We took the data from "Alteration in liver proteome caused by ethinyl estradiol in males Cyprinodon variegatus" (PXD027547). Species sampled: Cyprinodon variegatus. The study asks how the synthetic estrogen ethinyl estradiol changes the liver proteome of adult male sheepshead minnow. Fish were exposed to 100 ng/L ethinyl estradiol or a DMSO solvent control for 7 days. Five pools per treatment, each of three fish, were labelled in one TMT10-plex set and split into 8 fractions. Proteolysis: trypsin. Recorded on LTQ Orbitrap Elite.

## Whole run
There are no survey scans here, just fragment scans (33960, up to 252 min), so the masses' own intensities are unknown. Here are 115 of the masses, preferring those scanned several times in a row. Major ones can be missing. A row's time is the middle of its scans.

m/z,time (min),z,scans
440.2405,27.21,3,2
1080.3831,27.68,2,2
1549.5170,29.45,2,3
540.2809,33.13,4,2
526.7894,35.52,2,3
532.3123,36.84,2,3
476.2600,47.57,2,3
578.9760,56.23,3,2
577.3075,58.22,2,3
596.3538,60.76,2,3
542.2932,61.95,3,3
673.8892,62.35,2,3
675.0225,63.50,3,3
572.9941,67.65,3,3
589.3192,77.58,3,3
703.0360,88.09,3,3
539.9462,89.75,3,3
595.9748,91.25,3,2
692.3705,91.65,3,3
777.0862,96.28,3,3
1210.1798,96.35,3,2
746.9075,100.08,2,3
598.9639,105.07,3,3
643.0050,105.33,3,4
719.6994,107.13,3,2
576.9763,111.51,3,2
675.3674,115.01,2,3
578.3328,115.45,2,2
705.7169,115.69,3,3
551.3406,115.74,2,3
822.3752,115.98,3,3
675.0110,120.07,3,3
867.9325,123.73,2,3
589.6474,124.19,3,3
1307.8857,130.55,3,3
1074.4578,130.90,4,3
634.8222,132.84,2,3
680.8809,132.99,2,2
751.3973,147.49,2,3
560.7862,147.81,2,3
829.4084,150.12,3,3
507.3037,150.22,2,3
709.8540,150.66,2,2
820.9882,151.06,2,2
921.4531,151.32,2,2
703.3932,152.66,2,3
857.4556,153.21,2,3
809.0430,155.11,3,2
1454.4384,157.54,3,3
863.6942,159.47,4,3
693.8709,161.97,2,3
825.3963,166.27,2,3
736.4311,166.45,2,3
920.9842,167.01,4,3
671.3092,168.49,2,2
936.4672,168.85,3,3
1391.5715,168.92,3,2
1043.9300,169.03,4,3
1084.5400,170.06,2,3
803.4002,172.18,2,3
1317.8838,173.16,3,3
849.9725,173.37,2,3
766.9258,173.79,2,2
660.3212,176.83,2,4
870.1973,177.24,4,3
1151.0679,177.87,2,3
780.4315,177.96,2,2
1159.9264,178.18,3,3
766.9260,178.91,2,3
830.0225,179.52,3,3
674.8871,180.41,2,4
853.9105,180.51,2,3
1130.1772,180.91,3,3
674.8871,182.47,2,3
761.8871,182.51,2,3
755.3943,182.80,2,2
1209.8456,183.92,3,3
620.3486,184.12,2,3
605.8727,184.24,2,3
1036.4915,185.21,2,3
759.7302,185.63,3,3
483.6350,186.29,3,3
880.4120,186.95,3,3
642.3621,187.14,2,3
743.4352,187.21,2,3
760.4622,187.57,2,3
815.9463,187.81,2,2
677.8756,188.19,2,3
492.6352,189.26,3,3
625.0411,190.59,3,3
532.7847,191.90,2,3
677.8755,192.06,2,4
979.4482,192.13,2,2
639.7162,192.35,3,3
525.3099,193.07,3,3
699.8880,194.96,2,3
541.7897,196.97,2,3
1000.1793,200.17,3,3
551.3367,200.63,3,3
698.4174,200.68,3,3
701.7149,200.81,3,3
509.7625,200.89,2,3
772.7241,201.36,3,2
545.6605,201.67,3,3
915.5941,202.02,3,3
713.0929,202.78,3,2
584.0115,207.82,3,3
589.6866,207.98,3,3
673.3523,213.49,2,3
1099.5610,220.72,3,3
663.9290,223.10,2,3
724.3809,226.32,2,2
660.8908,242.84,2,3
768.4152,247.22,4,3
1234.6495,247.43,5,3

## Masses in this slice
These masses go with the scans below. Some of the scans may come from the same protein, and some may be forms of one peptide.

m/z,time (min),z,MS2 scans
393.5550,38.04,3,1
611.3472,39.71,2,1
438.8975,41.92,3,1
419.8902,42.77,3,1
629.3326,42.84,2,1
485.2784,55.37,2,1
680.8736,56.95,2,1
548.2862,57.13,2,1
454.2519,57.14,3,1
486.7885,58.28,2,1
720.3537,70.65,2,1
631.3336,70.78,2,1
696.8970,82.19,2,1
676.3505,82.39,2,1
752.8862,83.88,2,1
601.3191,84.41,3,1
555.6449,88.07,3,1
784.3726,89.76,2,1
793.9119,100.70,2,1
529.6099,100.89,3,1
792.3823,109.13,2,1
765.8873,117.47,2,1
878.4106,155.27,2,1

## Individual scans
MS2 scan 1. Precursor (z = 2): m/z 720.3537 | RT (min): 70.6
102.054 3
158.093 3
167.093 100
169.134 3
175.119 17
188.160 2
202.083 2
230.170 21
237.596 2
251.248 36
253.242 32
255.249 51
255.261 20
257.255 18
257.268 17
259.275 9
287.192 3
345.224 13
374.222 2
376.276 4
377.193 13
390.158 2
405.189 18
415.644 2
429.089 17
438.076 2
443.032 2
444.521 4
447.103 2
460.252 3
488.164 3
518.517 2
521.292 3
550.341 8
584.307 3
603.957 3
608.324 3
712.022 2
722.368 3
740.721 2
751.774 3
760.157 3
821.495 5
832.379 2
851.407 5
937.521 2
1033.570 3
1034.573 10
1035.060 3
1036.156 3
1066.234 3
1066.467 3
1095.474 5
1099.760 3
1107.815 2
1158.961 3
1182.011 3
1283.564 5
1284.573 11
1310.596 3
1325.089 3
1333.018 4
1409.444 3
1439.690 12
Peak assignments: 102.054 [Imm-E], 158.093 [y1-NH3], 175.119 [y1], 230.170 [intact tag], 287.192 [b1], 345.224 [y3], 374.222 [b2], 460.252 [y4], 521.292 [b3], 608.324 [b4], 722.368 [b5], 832.379 [y7], 851.407 [b6], 1095.474 [b8], 1439.690 [parent]
First choice: [TMT6plex]-GSFSNEEDVAR
Confidence: fairly confident
Close rivals: none found

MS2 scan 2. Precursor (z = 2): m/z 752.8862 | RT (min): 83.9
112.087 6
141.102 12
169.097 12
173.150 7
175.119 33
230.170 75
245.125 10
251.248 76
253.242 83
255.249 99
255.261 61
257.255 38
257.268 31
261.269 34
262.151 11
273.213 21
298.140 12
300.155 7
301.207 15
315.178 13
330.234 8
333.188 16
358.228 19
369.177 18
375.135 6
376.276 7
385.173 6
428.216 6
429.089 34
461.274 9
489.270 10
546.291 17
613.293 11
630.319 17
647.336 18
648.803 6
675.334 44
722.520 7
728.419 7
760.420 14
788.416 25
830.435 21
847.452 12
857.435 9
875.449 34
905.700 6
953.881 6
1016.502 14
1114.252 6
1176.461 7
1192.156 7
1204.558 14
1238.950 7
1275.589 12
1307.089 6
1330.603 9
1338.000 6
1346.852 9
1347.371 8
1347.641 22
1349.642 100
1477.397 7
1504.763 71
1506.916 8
Peak assignments: 112.087 [Imm-R-NH3], 175.119 [y1], 230.170 [intact tag], 245.125 [y2-NH3], 262.151 [y2], 273.213 [a1], 298.140 [internal-PAE], 300.155 [internal-GEL], 301.207 [b1], 315.178 [y3-H2O], 330.234 [a2], 333.188 [y3], 358.228 [b2], 369.177 [internal-PAEA], 375.135 [internal-GMGE], 385.173 [internal-SPAE], 461.274 [a3], 489.270 [b3], 546.291 [b4], 613.293 [y6-NH3], 630.319 [y6], 647.336 [a5], 675.334 [b5], 760.420 [a6], 788.416 [b6], 830.435 [y8], 847.452 [a7], 857.435 [b7-H2O], 875.449 [b7], 1016.502 [y10], 1204.558 [y12], 1504.763 [parent]
First choice: [TMT6plex]-AGMGELSPAEASR
Confidence: confident
Close rivals: none found

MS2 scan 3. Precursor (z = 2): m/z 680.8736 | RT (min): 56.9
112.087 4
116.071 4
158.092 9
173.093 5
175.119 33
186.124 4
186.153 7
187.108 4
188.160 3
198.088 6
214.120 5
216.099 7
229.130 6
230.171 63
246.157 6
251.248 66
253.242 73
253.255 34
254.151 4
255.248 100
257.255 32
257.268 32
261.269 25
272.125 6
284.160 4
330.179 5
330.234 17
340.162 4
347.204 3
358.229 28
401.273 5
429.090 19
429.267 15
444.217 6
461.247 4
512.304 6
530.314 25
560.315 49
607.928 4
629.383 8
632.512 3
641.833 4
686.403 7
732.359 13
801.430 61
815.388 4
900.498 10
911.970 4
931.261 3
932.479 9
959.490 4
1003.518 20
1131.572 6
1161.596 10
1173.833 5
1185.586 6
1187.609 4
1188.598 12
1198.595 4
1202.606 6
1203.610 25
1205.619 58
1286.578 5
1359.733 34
Peak assignments: 112.087 [Imm-R-NH3], 158.092 [y1-NH3], 175.119 [y1], 229.130 [y2-NH3], 230.171 [intact tag], 246.157 [y2], 272.125 [internal-VGD], 330.179 [y3-NH3], 330.234 [a1], 347.204 [y3], 358.229 [b1], 401.273 [a2], 429.267 [b2], 444.217 [y4-NH3], 461.247 [y4], 512.304 [b3-H2O], 530.314 [b3], 560.315 [y5], 629.383 [b4], 686.403 [b5], 732.359 [y7], 801.430 [b6], 900.498 [b7], 932.479 [y9], 1003.518 [y10]
First choice: [TMT6plex]-QATVGDVNTAR
Confidence: confident
Close rivals: none found

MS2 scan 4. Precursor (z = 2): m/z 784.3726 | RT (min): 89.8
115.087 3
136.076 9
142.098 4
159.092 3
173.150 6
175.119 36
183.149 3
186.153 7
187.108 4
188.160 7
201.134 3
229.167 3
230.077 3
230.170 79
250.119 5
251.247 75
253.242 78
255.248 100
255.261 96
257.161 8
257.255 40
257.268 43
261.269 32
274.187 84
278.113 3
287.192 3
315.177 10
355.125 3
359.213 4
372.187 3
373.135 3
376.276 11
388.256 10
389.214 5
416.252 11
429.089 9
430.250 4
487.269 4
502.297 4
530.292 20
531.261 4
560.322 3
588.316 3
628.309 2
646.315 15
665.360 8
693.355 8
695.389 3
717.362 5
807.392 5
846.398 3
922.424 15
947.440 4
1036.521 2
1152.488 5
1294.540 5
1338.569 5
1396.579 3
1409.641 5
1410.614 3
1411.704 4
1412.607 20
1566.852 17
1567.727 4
Peak assignments: 136.076 [Imm-Y], 159.092 [Imm-W], 175.119 [y1], 230.170 [intact tag], 257.161 [y2-NH3], 274.187 [y2], 355.125 [internal-DQE-H2O], 372.187 [y3-NH3], 373.135 [internal-DQE], 388.256 [a1], 389.214 [y3], 416.252 [b1], 502.297 [a2], 530.292 [b2], 628.309 [y5-H2O], 646.315 [y5], 665.360 [a3], 693.355 [b3], 807.392 [b4], 922.424 [b5], 1152.488 [y9], 1567.727 [parent]
First choice: [TMT6plex]-WNYNDQEDVR
Confidence: confident
Close rivals: none found

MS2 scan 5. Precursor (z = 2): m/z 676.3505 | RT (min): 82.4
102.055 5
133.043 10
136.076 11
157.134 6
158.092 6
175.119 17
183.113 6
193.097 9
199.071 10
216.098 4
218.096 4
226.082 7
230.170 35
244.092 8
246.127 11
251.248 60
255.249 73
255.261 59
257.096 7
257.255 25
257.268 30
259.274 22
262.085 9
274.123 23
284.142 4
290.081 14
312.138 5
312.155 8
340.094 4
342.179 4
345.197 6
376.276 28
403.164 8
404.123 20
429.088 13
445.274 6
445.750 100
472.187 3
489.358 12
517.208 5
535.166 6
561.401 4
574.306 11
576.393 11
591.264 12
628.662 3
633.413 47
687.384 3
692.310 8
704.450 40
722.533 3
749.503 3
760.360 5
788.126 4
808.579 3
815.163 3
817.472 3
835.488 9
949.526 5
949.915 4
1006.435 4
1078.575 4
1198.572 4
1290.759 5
Peak assignments: 102.055 [Imm-E], 133.043 [Imm-C(cam)], 216.098 [internal-AGS], 230.170 [intact tag], 246.127 [a2], 274.123 [b2], 376.276 [y1], 403.164 [b3], 404.123 [internal-C[Carbamidomethyl]EN], 489.358 [y2], 517.208 [b4], 535.166 [internal-C[Carbamidomethyl]ENM], 576.393 [y3], 633.413 [y4], 704.450 [y5], 817.472 [y6-H2O], 835.488 [y6], 949.526 [y7], 1078.575 [y8]
First choice: LC[Carbamidomethyl]ENMAGSLK[TMT6plex]
Confidence: confident
Close rivals: none found

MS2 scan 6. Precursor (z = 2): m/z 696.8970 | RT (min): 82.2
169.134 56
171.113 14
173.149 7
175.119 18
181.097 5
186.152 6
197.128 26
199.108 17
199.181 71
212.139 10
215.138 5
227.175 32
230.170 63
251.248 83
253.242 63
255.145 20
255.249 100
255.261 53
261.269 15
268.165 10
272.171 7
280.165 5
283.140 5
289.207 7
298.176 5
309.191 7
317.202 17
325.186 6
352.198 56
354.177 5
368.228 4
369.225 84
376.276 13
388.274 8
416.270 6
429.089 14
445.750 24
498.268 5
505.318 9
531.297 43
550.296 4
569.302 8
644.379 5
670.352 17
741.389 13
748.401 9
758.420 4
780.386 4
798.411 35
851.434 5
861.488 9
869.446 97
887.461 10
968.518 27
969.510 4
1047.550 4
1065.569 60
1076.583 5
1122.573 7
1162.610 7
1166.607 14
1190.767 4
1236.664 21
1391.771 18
Peak assignments: 230.170 [intact tag], 289.207 [a1], 317.202 [b1], 376.276 [y1], 388.274 [a2], 416.270 [b2], 505.318 [y2], 531.297 [b3], 644.379 [b4], 748.401 [y4], 758.420 [b5], 861.488 [y5], 887.461 [b6], 1391.771 [parent]
First choice: [TMT6plex]-SVDLNEEK[TMT6plex] as its M+1 isotope
Confidence: fairly confident
Close rivals: none found

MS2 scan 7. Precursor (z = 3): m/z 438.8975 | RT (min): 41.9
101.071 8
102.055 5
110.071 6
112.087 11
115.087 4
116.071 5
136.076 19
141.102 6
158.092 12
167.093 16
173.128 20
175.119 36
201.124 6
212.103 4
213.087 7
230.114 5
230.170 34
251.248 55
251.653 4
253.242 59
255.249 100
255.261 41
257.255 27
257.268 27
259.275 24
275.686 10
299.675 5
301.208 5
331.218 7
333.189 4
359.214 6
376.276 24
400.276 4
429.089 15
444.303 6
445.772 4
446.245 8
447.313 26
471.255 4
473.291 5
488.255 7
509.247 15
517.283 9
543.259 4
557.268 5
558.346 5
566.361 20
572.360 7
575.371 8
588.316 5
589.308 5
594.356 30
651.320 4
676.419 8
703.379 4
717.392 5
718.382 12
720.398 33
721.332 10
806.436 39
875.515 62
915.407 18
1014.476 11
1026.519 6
Peak assignments: 110.071 [Imm-H], 112.087 [Imm-R-NH3], 136.076 [Imm-Y], 158.092 [y1-NH3], 175.119 [y1], 230.170 [intact tag], 301.208 [b1], 400.276 [b2], 509.247 [y4], 566.361 [a3], 594.356 [b3], 721.332 [y6], 806.436 [b5], 915.407 [y7], 1014.476 [y8], 1026.519 [b7]
First choice: [TMT6plex]-AVH[Carbamidomethyl]PDYGNR
Confidence: fairly confident
Close rivals: none found

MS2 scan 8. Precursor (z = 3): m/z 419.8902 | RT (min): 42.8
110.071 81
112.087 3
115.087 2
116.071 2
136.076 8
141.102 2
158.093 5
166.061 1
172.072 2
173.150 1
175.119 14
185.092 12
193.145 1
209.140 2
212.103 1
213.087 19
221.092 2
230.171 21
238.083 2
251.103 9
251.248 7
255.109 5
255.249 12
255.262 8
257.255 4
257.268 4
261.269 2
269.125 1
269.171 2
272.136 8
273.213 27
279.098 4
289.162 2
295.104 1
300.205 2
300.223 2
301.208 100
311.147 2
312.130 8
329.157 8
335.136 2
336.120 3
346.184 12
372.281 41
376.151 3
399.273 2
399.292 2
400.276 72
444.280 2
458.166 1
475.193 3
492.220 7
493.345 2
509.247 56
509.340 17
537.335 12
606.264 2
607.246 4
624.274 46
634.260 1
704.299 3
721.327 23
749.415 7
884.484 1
Compared with scan 7, this peptide measures about 57.02 Da lighter. Recurring here: that scan's b1, b2, y1, y4 and y6. Moved by the same mass: that scan's b3 to 537.335, b5 to 749.415.
Peak assignments: 110.071 [Imm-H], 112.087 [Imm-R-NH3], 136.076 [Imm-Y], 158.093 [y1-NH3], 172.072 [internal-GN], 175.119 [y1], 185.092 [internal-PD-CO], 213.087 [internal-PD], 221.092 [internal-YG], 230.171 [intact tag], 251.103 [internal-DY-CO], 269.171 [b3^2+], 272.136 [y2-NH3], 273.213 [a1], 279.098 [internal-DY], 289.162 [y2], 301.208 [b1], 329.157 [y3-NH3], 335.136 [internal-YGN], 336.120 [internal-DYG], 346.184 [y3], 372.281 [a2], 376.151 [internal-PDY], 400.276 [b2], 492.220 [y4-NH3], 509.247 [y4], 509.340 [a3], 537.335 [b3], 606.264 [y5-H2O], 607.246 [y5-NH3], 624.274 [y5], 704.299 [y6-NH3], 721.327 [y6], 749.415 [b5]
First choice: [TMT6plex]-AVHPDYGNR
Confidence: confident
Close rivals: none found

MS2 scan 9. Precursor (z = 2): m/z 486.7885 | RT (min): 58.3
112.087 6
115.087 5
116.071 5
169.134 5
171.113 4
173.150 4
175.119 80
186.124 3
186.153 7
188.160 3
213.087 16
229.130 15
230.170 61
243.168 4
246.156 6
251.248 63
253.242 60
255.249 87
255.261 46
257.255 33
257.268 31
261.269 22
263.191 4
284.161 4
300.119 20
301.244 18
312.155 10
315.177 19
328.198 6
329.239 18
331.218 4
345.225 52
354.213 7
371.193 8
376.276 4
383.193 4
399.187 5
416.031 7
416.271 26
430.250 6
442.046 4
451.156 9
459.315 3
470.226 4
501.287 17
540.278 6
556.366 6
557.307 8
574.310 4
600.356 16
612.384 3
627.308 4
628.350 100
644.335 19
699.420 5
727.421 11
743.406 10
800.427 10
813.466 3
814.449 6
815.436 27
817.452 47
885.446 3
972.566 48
Peak assignments: 112.087 [Imm-R-NH3], 175.119 [y1], 229.130 [y2-NH3], 230.170 [intact tag], 246.156 [y2], 300.119 [internal-SPD], 301.244 [a1], 312.155 [internal-PDV], 328.198 [y3-NH3], 329.239 [b1], 345.225 [y3], 383.193 [internal-PDVA], 399.187 [internal-SPDV], 416.271 [b2], 540.278 [y5-NH3], 557.307 [y5], 600.356 [a4], 627.308 [y6-NH3], 628.350 [b4], 644.335 [y6], 699.420 [a5], 727.421 [b5], 972.566 [parent]
First choice: [TMT6plex]-VSPDVAR
Confidence: fairly confident
Close rivals: none found

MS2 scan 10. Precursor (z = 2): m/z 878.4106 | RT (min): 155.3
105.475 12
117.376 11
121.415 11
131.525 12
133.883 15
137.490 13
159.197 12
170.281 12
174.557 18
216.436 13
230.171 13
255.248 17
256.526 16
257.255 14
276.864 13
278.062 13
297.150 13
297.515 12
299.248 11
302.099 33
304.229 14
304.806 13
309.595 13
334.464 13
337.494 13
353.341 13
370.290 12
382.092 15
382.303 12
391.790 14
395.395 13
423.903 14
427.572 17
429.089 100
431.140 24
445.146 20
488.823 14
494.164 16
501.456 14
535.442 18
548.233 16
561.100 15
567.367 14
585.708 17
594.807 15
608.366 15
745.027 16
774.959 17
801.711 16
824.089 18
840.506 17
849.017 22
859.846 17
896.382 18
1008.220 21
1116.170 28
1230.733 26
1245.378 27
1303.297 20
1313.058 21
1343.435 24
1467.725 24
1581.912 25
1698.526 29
Peak assignments: 230.171 [intact tag], 302.099 [b3], 431.140 [b4], 608.366 [y3]
First choice: [Acetyl]-SGDEMIFDPNMTK[TMT6plex]
Confidence: fairly confident
Close rivals: none found

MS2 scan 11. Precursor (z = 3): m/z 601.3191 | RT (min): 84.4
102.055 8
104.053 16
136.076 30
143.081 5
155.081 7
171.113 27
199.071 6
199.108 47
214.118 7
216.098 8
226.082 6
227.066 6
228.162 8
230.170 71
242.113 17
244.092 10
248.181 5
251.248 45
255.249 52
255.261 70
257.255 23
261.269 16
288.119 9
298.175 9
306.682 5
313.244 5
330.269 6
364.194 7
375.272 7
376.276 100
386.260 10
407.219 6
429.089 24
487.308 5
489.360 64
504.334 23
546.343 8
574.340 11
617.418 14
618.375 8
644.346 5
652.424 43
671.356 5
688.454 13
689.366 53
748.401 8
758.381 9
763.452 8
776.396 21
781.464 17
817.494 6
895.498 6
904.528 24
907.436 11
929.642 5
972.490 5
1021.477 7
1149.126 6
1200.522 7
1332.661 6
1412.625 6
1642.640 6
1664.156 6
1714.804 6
Peak assignments: 102.055 [Imm-E], 104.053 [Imm-M], 136.076 [Imm-Y], 230.170 [intact tag], 376.276 [y1], 489.360 [y2], 546.343 [a3], 574.340 [b3], 652.424 [y3], 671.356 [b4-H2O], 689.366 [b4], 748.401 [a5], 758.381 [b5-H2O], 763.452 [y4-H2O], 776.396 [b5], 781.464 [y4], 895.498 [y5], 907.436 [b6], 1021.477 [b7]
First choice: SK[TMT6plex]EDSMNEYIK[TMT6plex]
Confidence: confident
Close rivals: none found

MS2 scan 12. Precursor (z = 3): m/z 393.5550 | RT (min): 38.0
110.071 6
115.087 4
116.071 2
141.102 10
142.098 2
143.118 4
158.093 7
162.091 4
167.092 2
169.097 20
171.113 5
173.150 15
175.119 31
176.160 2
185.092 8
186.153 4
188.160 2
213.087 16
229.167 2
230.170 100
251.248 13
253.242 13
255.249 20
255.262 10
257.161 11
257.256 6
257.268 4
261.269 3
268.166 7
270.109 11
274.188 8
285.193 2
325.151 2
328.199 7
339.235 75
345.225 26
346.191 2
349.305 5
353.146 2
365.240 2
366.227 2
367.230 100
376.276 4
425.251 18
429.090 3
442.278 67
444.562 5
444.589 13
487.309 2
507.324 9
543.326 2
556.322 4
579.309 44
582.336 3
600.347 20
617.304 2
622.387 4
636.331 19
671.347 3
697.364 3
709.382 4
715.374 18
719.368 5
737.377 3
Peak assignments: 110.071 [Imm-H], 141.102 [internal-PA-CO], 143.118 [internal-AV-CO], 158.093 [y1-NH3], 169.097 [internal-PA], 171.113 [internal-AV], 175.119 [y1], 185.092 [internal-PD-CO], 213.087 [internal-PD], 230.170 [intact tag], 257.161 [y2-NH3], 268.166 [internal-PAV], 270.109 [internal-PDG], 274.188 [y2], 328.199 [y3-NH3], 339.235 [a1], 345.225 [y3], 367.230 [b1], 425.251 [y4-NH3], 442.278 [y4], 543.326 [y5], 579.309 [b3], 582.336 [y6-H2O], 600.347 [y6], 636.331 [b4], 697.364 [y7-H2O], 709.382 [a5], 715.374 [y7], 719.368 [b5-H2O], 737.377 [b5]
First choice: [TMT6plex]-HPDGTPAVR
Confidence: confident
Close rivals: none found

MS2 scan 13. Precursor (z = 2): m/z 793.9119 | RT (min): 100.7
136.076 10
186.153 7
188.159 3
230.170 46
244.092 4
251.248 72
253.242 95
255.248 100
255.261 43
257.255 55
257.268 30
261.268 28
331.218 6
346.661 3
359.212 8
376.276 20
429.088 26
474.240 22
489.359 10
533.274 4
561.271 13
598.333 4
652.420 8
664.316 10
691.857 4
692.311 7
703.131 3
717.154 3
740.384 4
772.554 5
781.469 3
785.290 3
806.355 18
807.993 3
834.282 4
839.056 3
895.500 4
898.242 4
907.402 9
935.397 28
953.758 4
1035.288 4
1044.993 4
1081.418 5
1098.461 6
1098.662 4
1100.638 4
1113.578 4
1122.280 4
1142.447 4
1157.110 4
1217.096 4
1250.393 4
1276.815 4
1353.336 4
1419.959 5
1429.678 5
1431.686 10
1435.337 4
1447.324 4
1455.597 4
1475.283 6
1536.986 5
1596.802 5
Compared with scan 11, this peptide measures about 215.13 Da lighter. Recurring here: that scan's y1, y2, y3, y4 and y5. Shifted by that mass: scan 11's b3 to 359.212 (b1 here), b4 to 474.240 (b2 here), b5 to 561.271 (b3 here), b6 to 692.311 (b4 here), b7 to 806.355 (b5 here).
Peak assignments: 136.076 [Imm-Y], 230.170 [intact tag], 331.218 [a1], 359.212 [b1], 376.276 [y1], 474.240 [b2], 489.359 [y2], 533.274 [a3], 561.271 [b3], 652.420 [y3], 664.316 [a4], 692.311 [b4], 781.469 [y4], 806.355 [b5], 895.500 [y5], 907.402 [a6], 935.397 [b6], 1098.461 [b7], 1113.578 [y7]
First choice: [TMT6plex]-EDSMNEYIK[TMT6plex]
Confidence: confident
Close rivals: none found

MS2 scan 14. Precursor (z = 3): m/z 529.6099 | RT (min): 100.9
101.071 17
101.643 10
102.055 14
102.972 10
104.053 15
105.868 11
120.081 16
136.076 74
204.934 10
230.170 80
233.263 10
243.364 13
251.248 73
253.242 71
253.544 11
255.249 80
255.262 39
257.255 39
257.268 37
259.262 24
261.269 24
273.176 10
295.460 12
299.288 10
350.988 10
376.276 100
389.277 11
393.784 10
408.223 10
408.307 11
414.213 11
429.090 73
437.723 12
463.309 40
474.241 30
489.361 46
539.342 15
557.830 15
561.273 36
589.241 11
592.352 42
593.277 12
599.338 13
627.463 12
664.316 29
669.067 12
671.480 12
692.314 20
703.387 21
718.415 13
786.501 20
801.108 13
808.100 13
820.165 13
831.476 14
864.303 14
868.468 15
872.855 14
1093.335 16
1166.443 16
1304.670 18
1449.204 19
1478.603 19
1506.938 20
Same neutral mass as scan 13, at another charge and at about the same time. The peaks in common include that scan's b2, b3, b4, y1 and y2.
Peak assignments: 102.055 [Imm-E], 104.053 [Imm-M], 136.076 [Imm-Y], 230.170 [intact tag], 376.276 [y1], 474.241 [b2], 489.361 [y2], 561.273 [b3], 664.316 [a4], 692.314 [b4]
First choice: [TMT6plex]-EDSMNEYIK[TMT6plex]
Confidence: confident
Close rivals: none found

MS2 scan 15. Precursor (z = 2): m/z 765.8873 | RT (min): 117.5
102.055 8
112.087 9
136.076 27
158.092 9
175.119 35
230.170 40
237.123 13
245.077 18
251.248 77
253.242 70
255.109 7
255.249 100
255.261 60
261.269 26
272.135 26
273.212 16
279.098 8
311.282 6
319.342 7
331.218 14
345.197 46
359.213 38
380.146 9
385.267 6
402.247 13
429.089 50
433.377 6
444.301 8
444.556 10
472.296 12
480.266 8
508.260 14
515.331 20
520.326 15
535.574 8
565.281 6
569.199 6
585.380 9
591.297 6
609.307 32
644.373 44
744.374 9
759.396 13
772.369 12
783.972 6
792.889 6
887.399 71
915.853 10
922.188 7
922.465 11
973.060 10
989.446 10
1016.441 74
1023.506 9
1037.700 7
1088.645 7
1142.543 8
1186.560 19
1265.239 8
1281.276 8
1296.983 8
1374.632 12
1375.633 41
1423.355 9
Peak assignments: 102.055 [Imm-E], 112.087 [Imm-R-NH3], 136.076 [Imm-Y], 158.092 [y1-NH3], 175.119 [y1], 230.170 [intact tag], 272.135 [y2-NH3], 345.197 [b1], 380.146 [internal-TYD], 402.247 [y3], 480.266 [a2], 508.260 [b2], 515.331 [y4], 591.297 [b3-H2O], 609.307 [b3], 644.373 [y5], 744.374 [a4], 759.396 [y6], 772.369 [b4], 887.399 [b5], 922.465 [y7], 1016.441 [b6], 1023.506 [y8], 1186.560 [y9]
First choice: [TMT6plex]-DYTYDELLNR
Confidence: confident
Close rivals: none found

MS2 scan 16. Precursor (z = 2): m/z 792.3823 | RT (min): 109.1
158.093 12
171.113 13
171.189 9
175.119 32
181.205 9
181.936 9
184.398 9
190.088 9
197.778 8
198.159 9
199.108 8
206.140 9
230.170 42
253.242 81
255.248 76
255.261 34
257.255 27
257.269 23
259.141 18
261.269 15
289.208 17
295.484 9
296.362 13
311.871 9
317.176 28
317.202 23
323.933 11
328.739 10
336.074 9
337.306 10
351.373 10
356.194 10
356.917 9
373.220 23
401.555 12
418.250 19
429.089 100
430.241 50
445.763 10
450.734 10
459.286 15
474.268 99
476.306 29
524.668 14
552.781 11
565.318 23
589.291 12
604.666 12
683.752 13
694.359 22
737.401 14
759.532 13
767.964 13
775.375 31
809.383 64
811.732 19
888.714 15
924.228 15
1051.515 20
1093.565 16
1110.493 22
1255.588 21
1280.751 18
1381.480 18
Peak assignments: 158.093 [y1-NH3], 175.119 [y1], 230.170 [intact tag], 259.141 [y2-NH3], 289.208 [a1], 317.202 [b1], 356.194 [y3-NH3], 373.220 [y3], 418.250 [b2], 474.268 [y4], 565.318 [b3], 589.291 [y5], 694.359 [b4], 775.375 [y6], 809.383 [b5], 1110.493 [b7]
First choice: [TMT6plex]-STFEDWDTPTR
Confidence: confident
Close rivals: none found

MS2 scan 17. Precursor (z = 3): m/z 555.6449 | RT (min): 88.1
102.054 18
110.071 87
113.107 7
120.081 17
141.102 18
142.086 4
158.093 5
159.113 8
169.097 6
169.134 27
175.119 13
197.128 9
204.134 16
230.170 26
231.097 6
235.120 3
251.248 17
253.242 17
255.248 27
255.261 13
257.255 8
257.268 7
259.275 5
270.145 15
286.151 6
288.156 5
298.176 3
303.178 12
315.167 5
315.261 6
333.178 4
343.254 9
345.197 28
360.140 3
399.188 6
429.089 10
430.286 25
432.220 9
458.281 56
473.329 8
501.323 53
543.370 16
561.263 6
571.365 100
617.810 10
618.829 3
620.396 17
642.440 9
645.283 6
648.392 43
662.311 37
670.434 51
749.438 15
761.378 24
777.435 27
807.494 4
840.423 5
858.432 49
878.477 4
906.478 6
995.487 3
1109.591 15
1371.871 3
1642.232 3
Peak assignments: 102.054 [Imm-E], 110.071 [Imm-H], 158.093 [y1-NH3], 169.134 [internal-PV-CO], 175.119 [y1], 197.128 [internal-PV], 230.170 [intact tag], 231.097 [internal-TE], 235.120 [internal-HP], 286.151 [y3-NH3], 298.176 [internal-PVT], 303.178 [y3], 345.197 [b1], 360.140 [internal-TEE], 430.286 [a2], 432.220 [y4], 458.281 [b2], 543.370 [a3], 561.263 [y5], 571.365 [b3], 642.440 [a4], 645.283 [y6-NH3], 662.311 [y6], 670.434 [b4], 761.378 [y7], 807.494 [b5], 840.423 [y8-H2O], 858.432 [y8], 995.487 [y9]
First choice: [TMT6plex]-DLLVHPVTEEGAR
Confidence: confident
Close rivals: none found

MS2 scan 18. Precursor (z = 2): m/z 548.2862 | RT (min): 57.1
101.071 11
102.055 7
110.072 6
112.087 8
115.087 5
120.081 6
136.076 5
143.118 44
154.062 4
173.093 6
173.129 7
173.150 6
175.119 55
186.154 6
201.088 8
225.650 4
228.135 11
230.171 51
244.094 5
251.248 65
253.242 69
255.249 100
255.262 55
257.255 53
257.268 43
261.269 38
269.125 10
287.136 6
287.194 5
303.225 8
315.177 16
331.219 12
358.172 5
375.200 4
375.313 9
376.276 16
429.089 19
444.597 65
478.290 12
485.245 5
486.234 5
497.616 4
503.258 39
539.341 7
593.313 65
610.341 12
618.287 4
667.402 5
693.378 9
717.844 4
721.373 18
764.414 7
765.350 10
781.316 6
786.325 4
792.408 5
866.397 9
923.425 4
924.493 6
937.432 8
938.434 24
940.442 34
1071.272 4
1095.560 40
Peak assignments: 101.071 [Imm-Q], 102.055 [Imm-E], 112.087 [Imm-R-NH3], 120.081 [Imm-F], 175.119 [y1], 230.171 [intact tag], 287.136 [y2-NH3], 303.225 [a1], 331.219 [b1], 358.172 [y3-NH3], 375.200 [y3], 478.290 [b2], 485.245 [y4-H2O], 486.234 [y4-NH3], 503.258 [y4], 593.313 [b3], 618.287 [y5], 693.378 [a4], 721.373 [b4], 764.414 [a5], 765.350 [y6], 792.408 [b5], 1095.560 [parent]
First choice: [TMT6plex]-TFDQAER
Confidence: confident
Close rivals: none found

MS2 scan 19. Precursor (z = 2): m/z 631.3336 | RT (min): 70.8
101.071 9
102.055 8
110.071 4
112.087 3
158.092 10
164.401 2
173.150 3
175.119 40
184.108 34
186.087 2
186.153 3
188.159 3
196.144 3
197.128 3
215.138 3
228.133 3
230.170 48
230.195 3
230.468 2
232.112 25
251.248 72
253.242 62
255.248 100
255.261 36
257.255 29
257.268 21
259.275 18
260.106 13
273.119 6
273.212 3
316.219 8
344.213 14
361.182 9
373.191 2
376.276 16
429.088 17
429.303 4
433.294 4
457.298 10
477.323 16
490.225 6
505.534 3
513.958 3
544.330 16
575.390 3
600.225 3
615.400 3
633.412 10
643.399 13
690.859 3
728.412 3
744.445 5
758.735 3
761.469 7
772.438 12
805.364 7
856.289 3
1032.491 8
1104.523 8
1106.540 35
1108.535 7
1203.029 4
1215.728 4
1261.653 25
Peak assignments: 102.055 [Imm-E], 112.087 [Imm-R-NH3], 158.092 [y1-NH3], 175.119 [y1], 230.170 [intact tag], 273.119 [y2-NH3], 316.219 [a1], 344.213 [b1], 361.182 [y3], 429.303 [a2], 457.298 [b2], 490.225 [y4], 544.330 [b3], 615.400 [a4], 643.399 [b4], 744.445 [a5], 772.438 [b5], 805.364 [y7], 1261.653 [parent]
First choice: [TMT6plex]-NLSVEEADR
Confidence: confident
Close rivals: none found

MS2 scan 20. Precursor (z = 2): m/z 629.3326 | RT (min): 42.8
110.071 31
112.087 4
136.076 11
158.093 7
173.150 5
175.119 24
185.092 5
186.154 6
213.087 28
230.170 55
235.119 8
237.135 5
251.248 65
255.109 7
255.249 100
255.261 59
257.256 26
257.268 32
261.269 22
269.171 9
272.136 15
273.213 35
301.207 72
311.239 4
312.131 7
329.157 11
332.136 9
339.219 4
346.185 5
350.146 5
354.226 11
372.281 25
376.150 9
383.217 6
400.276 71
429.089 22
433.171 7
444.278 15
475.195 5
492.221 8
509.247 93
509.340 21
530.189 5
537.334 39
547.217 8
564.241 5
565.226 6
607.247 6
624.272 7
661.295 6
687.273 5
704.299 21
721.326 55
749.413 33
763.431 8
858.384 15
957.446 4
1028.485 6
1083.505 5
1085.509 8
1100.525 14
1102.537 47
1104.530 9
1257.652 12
The same neutral mass as scan 8, at another charge and at about the same time. The peaks in common include that scan's b2, b3, b5, y1, y3, y4, y5 and y6.
Peak assignments: 110.071 [Imm-H], 112.087 [Imm-R-NH3], 136.076 [Imm-Y], 158.093 [y1-NH3], 175.119 [y1], 185.092 [internal-PD-CO], 213.087 [internal-PD], 230.170 [intact tag], 235.119 [internal-HP], 237.135 [internal-VH], 272.136 [y2-NH3], 273.213 [a1], 301.207 [b1], 329.157 [y3-NH3], 346.185 [y3], 350.146 [internal-HPD], 372.281 [a2], 376.150 [internal-PDY], 400.276 [b2], 433.171 [internal-PDYG], 492.221 [y4-NH3], 509.247 [y4], 509.340 [a3], 537.334 [b3], 547.217 [internal-PDYGN], 607.247 [y5-NH3], 624.272 [y5], 704.299 [y6-NH3], 721.326 [y6], 749.413 [b5], 858.384 [y7], 957.446 [y8], 1257.652 [parent]
First choice: [TMT6plex]-AVHPDYGNR
Confidence: confident
Close rivals: none found

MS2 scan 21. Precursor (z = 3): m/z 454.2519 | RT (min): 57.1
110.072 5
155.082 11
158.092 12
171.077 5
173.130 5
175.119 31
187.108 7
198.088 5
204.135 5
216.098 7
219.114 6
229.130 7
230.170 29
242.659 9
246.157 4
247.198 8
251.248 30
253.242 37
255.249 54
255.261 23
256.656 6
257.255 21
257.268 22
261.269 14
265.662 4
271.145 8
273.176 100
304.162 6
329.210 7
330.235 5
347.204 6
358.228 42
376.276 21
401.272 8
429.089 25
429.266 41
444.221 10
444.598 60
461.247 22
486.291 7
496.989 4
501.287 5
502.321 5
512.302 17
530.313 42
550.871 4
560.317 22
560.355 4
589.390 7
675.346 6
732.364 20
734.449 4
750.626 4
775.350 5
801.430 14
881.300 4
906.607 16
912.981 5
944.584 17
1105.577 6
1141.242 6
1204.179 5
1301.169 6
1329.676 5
The same neutral mass as scan 3, at another charge and at about the same time. Shared peaks include that scan's b3, b6, y1, y2, y3, y4, y5 and y7.
Peak assignments: 158.092 [y1-NH3], 175.119 [y1], 229.130 [y2-NH3], 230.170 [intact tag], 246.157 [y2], 330.235 [a1], 347.204 [y3], 358.228 [b1], 401.272 [a2], 429.266 [b2], 444.221 [y4-NH3], 461.247 [y4], 502.321 [a3], 512.302 [b3-H2O], 530.313 [b3], 560.317 [y5], 675.346 [y6], 732.364 [y7], 801.430 [b6]
First choice: [TMT6plex]-QATVGDVNTAR
Confidence: confident
Close rivals: none found

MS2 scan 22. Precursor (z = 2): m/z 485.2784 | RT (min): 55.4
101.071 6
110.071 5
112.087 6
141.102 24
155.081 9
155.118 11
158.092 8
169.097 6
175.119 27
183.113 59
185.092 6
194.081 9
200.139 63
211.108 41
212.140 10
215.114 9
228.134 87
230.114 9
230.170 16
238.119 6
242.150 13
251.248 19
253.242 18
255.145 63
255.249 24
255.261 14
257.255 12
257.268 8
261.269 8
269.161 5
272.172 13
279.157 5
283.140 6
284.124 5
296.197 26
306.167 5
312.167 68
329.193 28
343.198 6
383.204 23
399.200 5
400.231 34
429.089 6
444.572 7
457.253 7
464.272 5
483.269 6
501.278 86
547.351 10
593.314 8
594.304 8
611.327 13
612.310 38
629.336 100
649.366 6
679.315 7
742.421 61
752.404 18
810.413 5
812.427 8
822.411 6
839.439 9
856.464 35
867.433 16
Peak assignments: 101.071 [Imm-Q], 112.087 [Imm-R-NH3], 155.081 [internal-GP], 158.092 [y1-NH3], 175.119 [y1], 200.139 [a2], 211.108 [b2-NH3], 228.134 [b2], 230.114 [internal-QT], 242.150 [internal-IQ], 255.145 [y2-NH3], 272.172 [y2], 306.167 [y6-H2O^2+], 312.167 [y3-NH3], 329.193 [y3], 343.198 [internal-IQT], 383.204 [y4-NH3], 400.231 [y4], 483.269 [y5-H2O], 501.278 [y5], 611.327 [y6-H2O], 612.310 [y6-NH3], 629.336 [y6], 742.421 [y7], 839.439 [y8-NH3], 856.464 [y8]
First choice: LNIQTAGPR
Confidence: confident
Close rivals: none found

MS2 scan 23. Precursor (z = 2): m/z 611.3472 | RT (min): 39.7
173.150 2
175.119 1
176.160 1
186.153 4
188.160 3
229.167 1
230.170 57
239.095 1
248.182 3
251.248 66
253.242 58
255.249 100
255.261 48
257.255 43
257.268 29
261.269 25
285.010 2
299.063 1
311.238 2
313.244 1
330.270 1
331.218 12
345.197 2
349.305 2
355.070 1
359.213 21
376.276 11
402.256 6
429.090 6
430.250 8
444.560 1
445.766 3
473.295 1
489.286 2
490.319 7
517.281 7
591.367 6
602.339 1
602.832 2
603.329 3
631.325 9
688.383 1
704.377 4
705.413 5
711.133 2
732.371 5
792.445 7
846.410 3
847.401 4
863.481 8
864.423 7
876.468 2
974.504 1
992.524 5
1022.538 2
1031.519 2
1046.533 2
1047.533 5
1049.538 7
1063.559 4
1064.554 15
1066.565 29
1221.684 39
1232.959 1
Peak assignments: 230.170 [intact tag], 331.218 [a1], 359.213 [b1], 376.276 [y1], 402.256 [a2], 430.250 [b2], 473.295 [y2-NH3], 489.286 [a3], 490.319 [y2], 517.281 [b3], 591.367 [y3], 602.339 [parent-H2O^2+], 602.832 [parent-NH3^2+], 603.329 [a4], 631.325 [b4], 688.383 [y4-NH3], 704.377 [a5], 705.413 [y4], 732.371 [b5], 792.445 [y5], 846.410 [b6], 863.481 [y6], 1221.684 [parent]
First choice: [TMT6plex]-EASNTNK[TMT6plex]
Confidence: fairly confident
Close rivals: none found

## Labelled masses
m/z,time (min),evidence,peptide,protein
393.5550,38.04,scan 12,[TMT6plex]-HPDGTPAVR,Complement C4B (Chido/Rodgers blood group) (A0A3Q2CNM6)
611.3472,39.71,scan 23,[TMT6plex]-EASNTNK[TMT6plex],Delta-1-pyrroline-5-carboxylate synthase (A0A3Q2GMN9)
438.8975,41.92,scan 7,[TMT6plex]-AVH[Carbamidomethyl]PDYGNR,Catalase (A0A3Q2EEA2)
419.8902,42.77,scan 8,[TMT6plex]-AVHPDYGNR,Catalase (A0A3Q2EEA2)
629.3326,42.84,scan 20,[TMT6plex]-AVHPDYGNR,Catalase (A0A3Q2EEA2)
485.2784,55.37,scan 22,LNIQTAGPR,Catalase (A0A3Q2EEA2)
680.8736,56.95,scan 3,[TMT6plex]-QATVGDVNTAR,"Diazepam binding inhibitor (GABA receptor modulator, acyl-CoA binding protein) (A0A3Q2D8E6)"
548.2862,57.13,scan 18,[TMT6plex]-TFDQAER,Catalase (A0A3Q2EEA2)
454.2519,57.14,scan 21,[TMT6plex]-QATVGDVNTAR,"Diazepam binding inhibitor (GABA receptor modulator, acyl-CoA binding protein) (A0A3Q2D8E6)"
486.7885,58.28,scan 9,[TMT6plex]-VSPDVAR,Catalase (A0A3Q2EEA2)
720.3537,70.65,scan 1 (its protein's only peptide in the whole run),[TMT6plex]-GSFSNEEDVAR,Microsomal glutathione S-transferase 1 (A0A3Q2FFE9) (rests on one peptide)
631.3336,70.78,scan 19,[TMT6plex]-NLSVEEADR,Catalase (A0A3Q2EEA2)
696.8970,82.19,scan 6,[TMT6plex]-SVDLNEEK[TMT6plex] as its M+1 isotope,Complement C4B (Chido/Rodgers blood group) (A0A3Q2CNM6)
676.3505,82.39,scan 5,LC[Carbamidomethyl]ENMAGSLK[TMT6plex],Catalase (A0A3Q2EEA2)
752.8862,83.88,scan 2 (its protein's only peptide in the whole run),[TMT6plex]-AGMGELSPAEASR,2-oxo-4-hydroxy-4-carboxy-5-ureidoimidazoline decarboxylase (A0A3Q2CLX0) (rests on one peptide)
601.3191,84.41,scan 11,SK[TMT6plex]EDSMNEYIK[TMT6plex],"Diazepam binding inhibitor (GABA receptor modulator, acyl-CoA binding protein) (A0A3Q2D8E6)"
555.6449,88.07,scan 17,[TMT6plex]-DLLVHPVTEEGAR,Neutral alpha-glucosidase AB (A0A3Q2CWG7)
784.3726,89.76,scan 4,[TMT6plex]-WNYNDQEDVR,Neutral alpha-glucosidase AB (A0A3Q2CWG7)
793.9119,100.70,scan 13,[TMT6plex]-EDSMNEYIK[TMT6plex],"Diazepam binding inhibitor (GABA receptor modulator, acyl-CoA binding protein) (A0A3Q2D8E6)"
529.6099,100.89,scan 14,[TMT6plex]-EDSMNEYIK[TMT6plex],"Diazepam binding inhibitor (GABA receptor modulator, acyl-CoA binding protein) (A0A3Q2D8E6)"
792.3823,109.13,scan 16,[TMT6plex]-STFEDWDTPTR,Complement C4B (Chido/Rodgers blood group) (A0A3Q2CNM6)
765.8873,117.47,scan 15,[TMT6plex]-DYTYDELLNR,Eukaryotic translation initiation factor 2 subunit 2 (A0A3Q2C880)
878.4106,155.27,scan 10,[Acetyl]-SGDEMIFDPNMTK[TMT6plex],Eukaryotic translation initiation factor 2 subunit 2 (A0A3Q2C880)

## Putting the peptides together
- Scans 3, 11, 13, 14 and 21: 3 peptides of Diazepam binding inhibitor (GABA receptor modulator, acyl-CoA binding protein) (A0A3Q2D8E6). These scans cover residues 36-46 and 68-78 of its 89 residues.
- Scans 4 and 17: 2 peptides of Neutral alpha-glucosidase AB (A0A3Q2CWG7). These scans cover residues 410-419 and 759-771 of its 951 residues.
- Scans 5, 7, 8, 9, 18, 19, 20 and 22: 6 peptides of Catalase (A0A3Q2EEA2). These scans cover residues 39-47, 244-252, 285-291, 425-431, 459-468 and 484-492 of its 527 residues.
- Scans 6, 12 and 16: 3 peptides of Complement C4B (Chido/Rodgers blood group) (A0A3Q2CNM6). These scans cover residues 377-385, 648-655 and 1385-1395 of its 1690 residues.
- Scans 10 and 15: 2 peptides of Eukaryotic translation initiation factor 2 subunit 2 (A0A3Q2C880). These scans cover residues 2-14 and 171-180 of its 331 residues.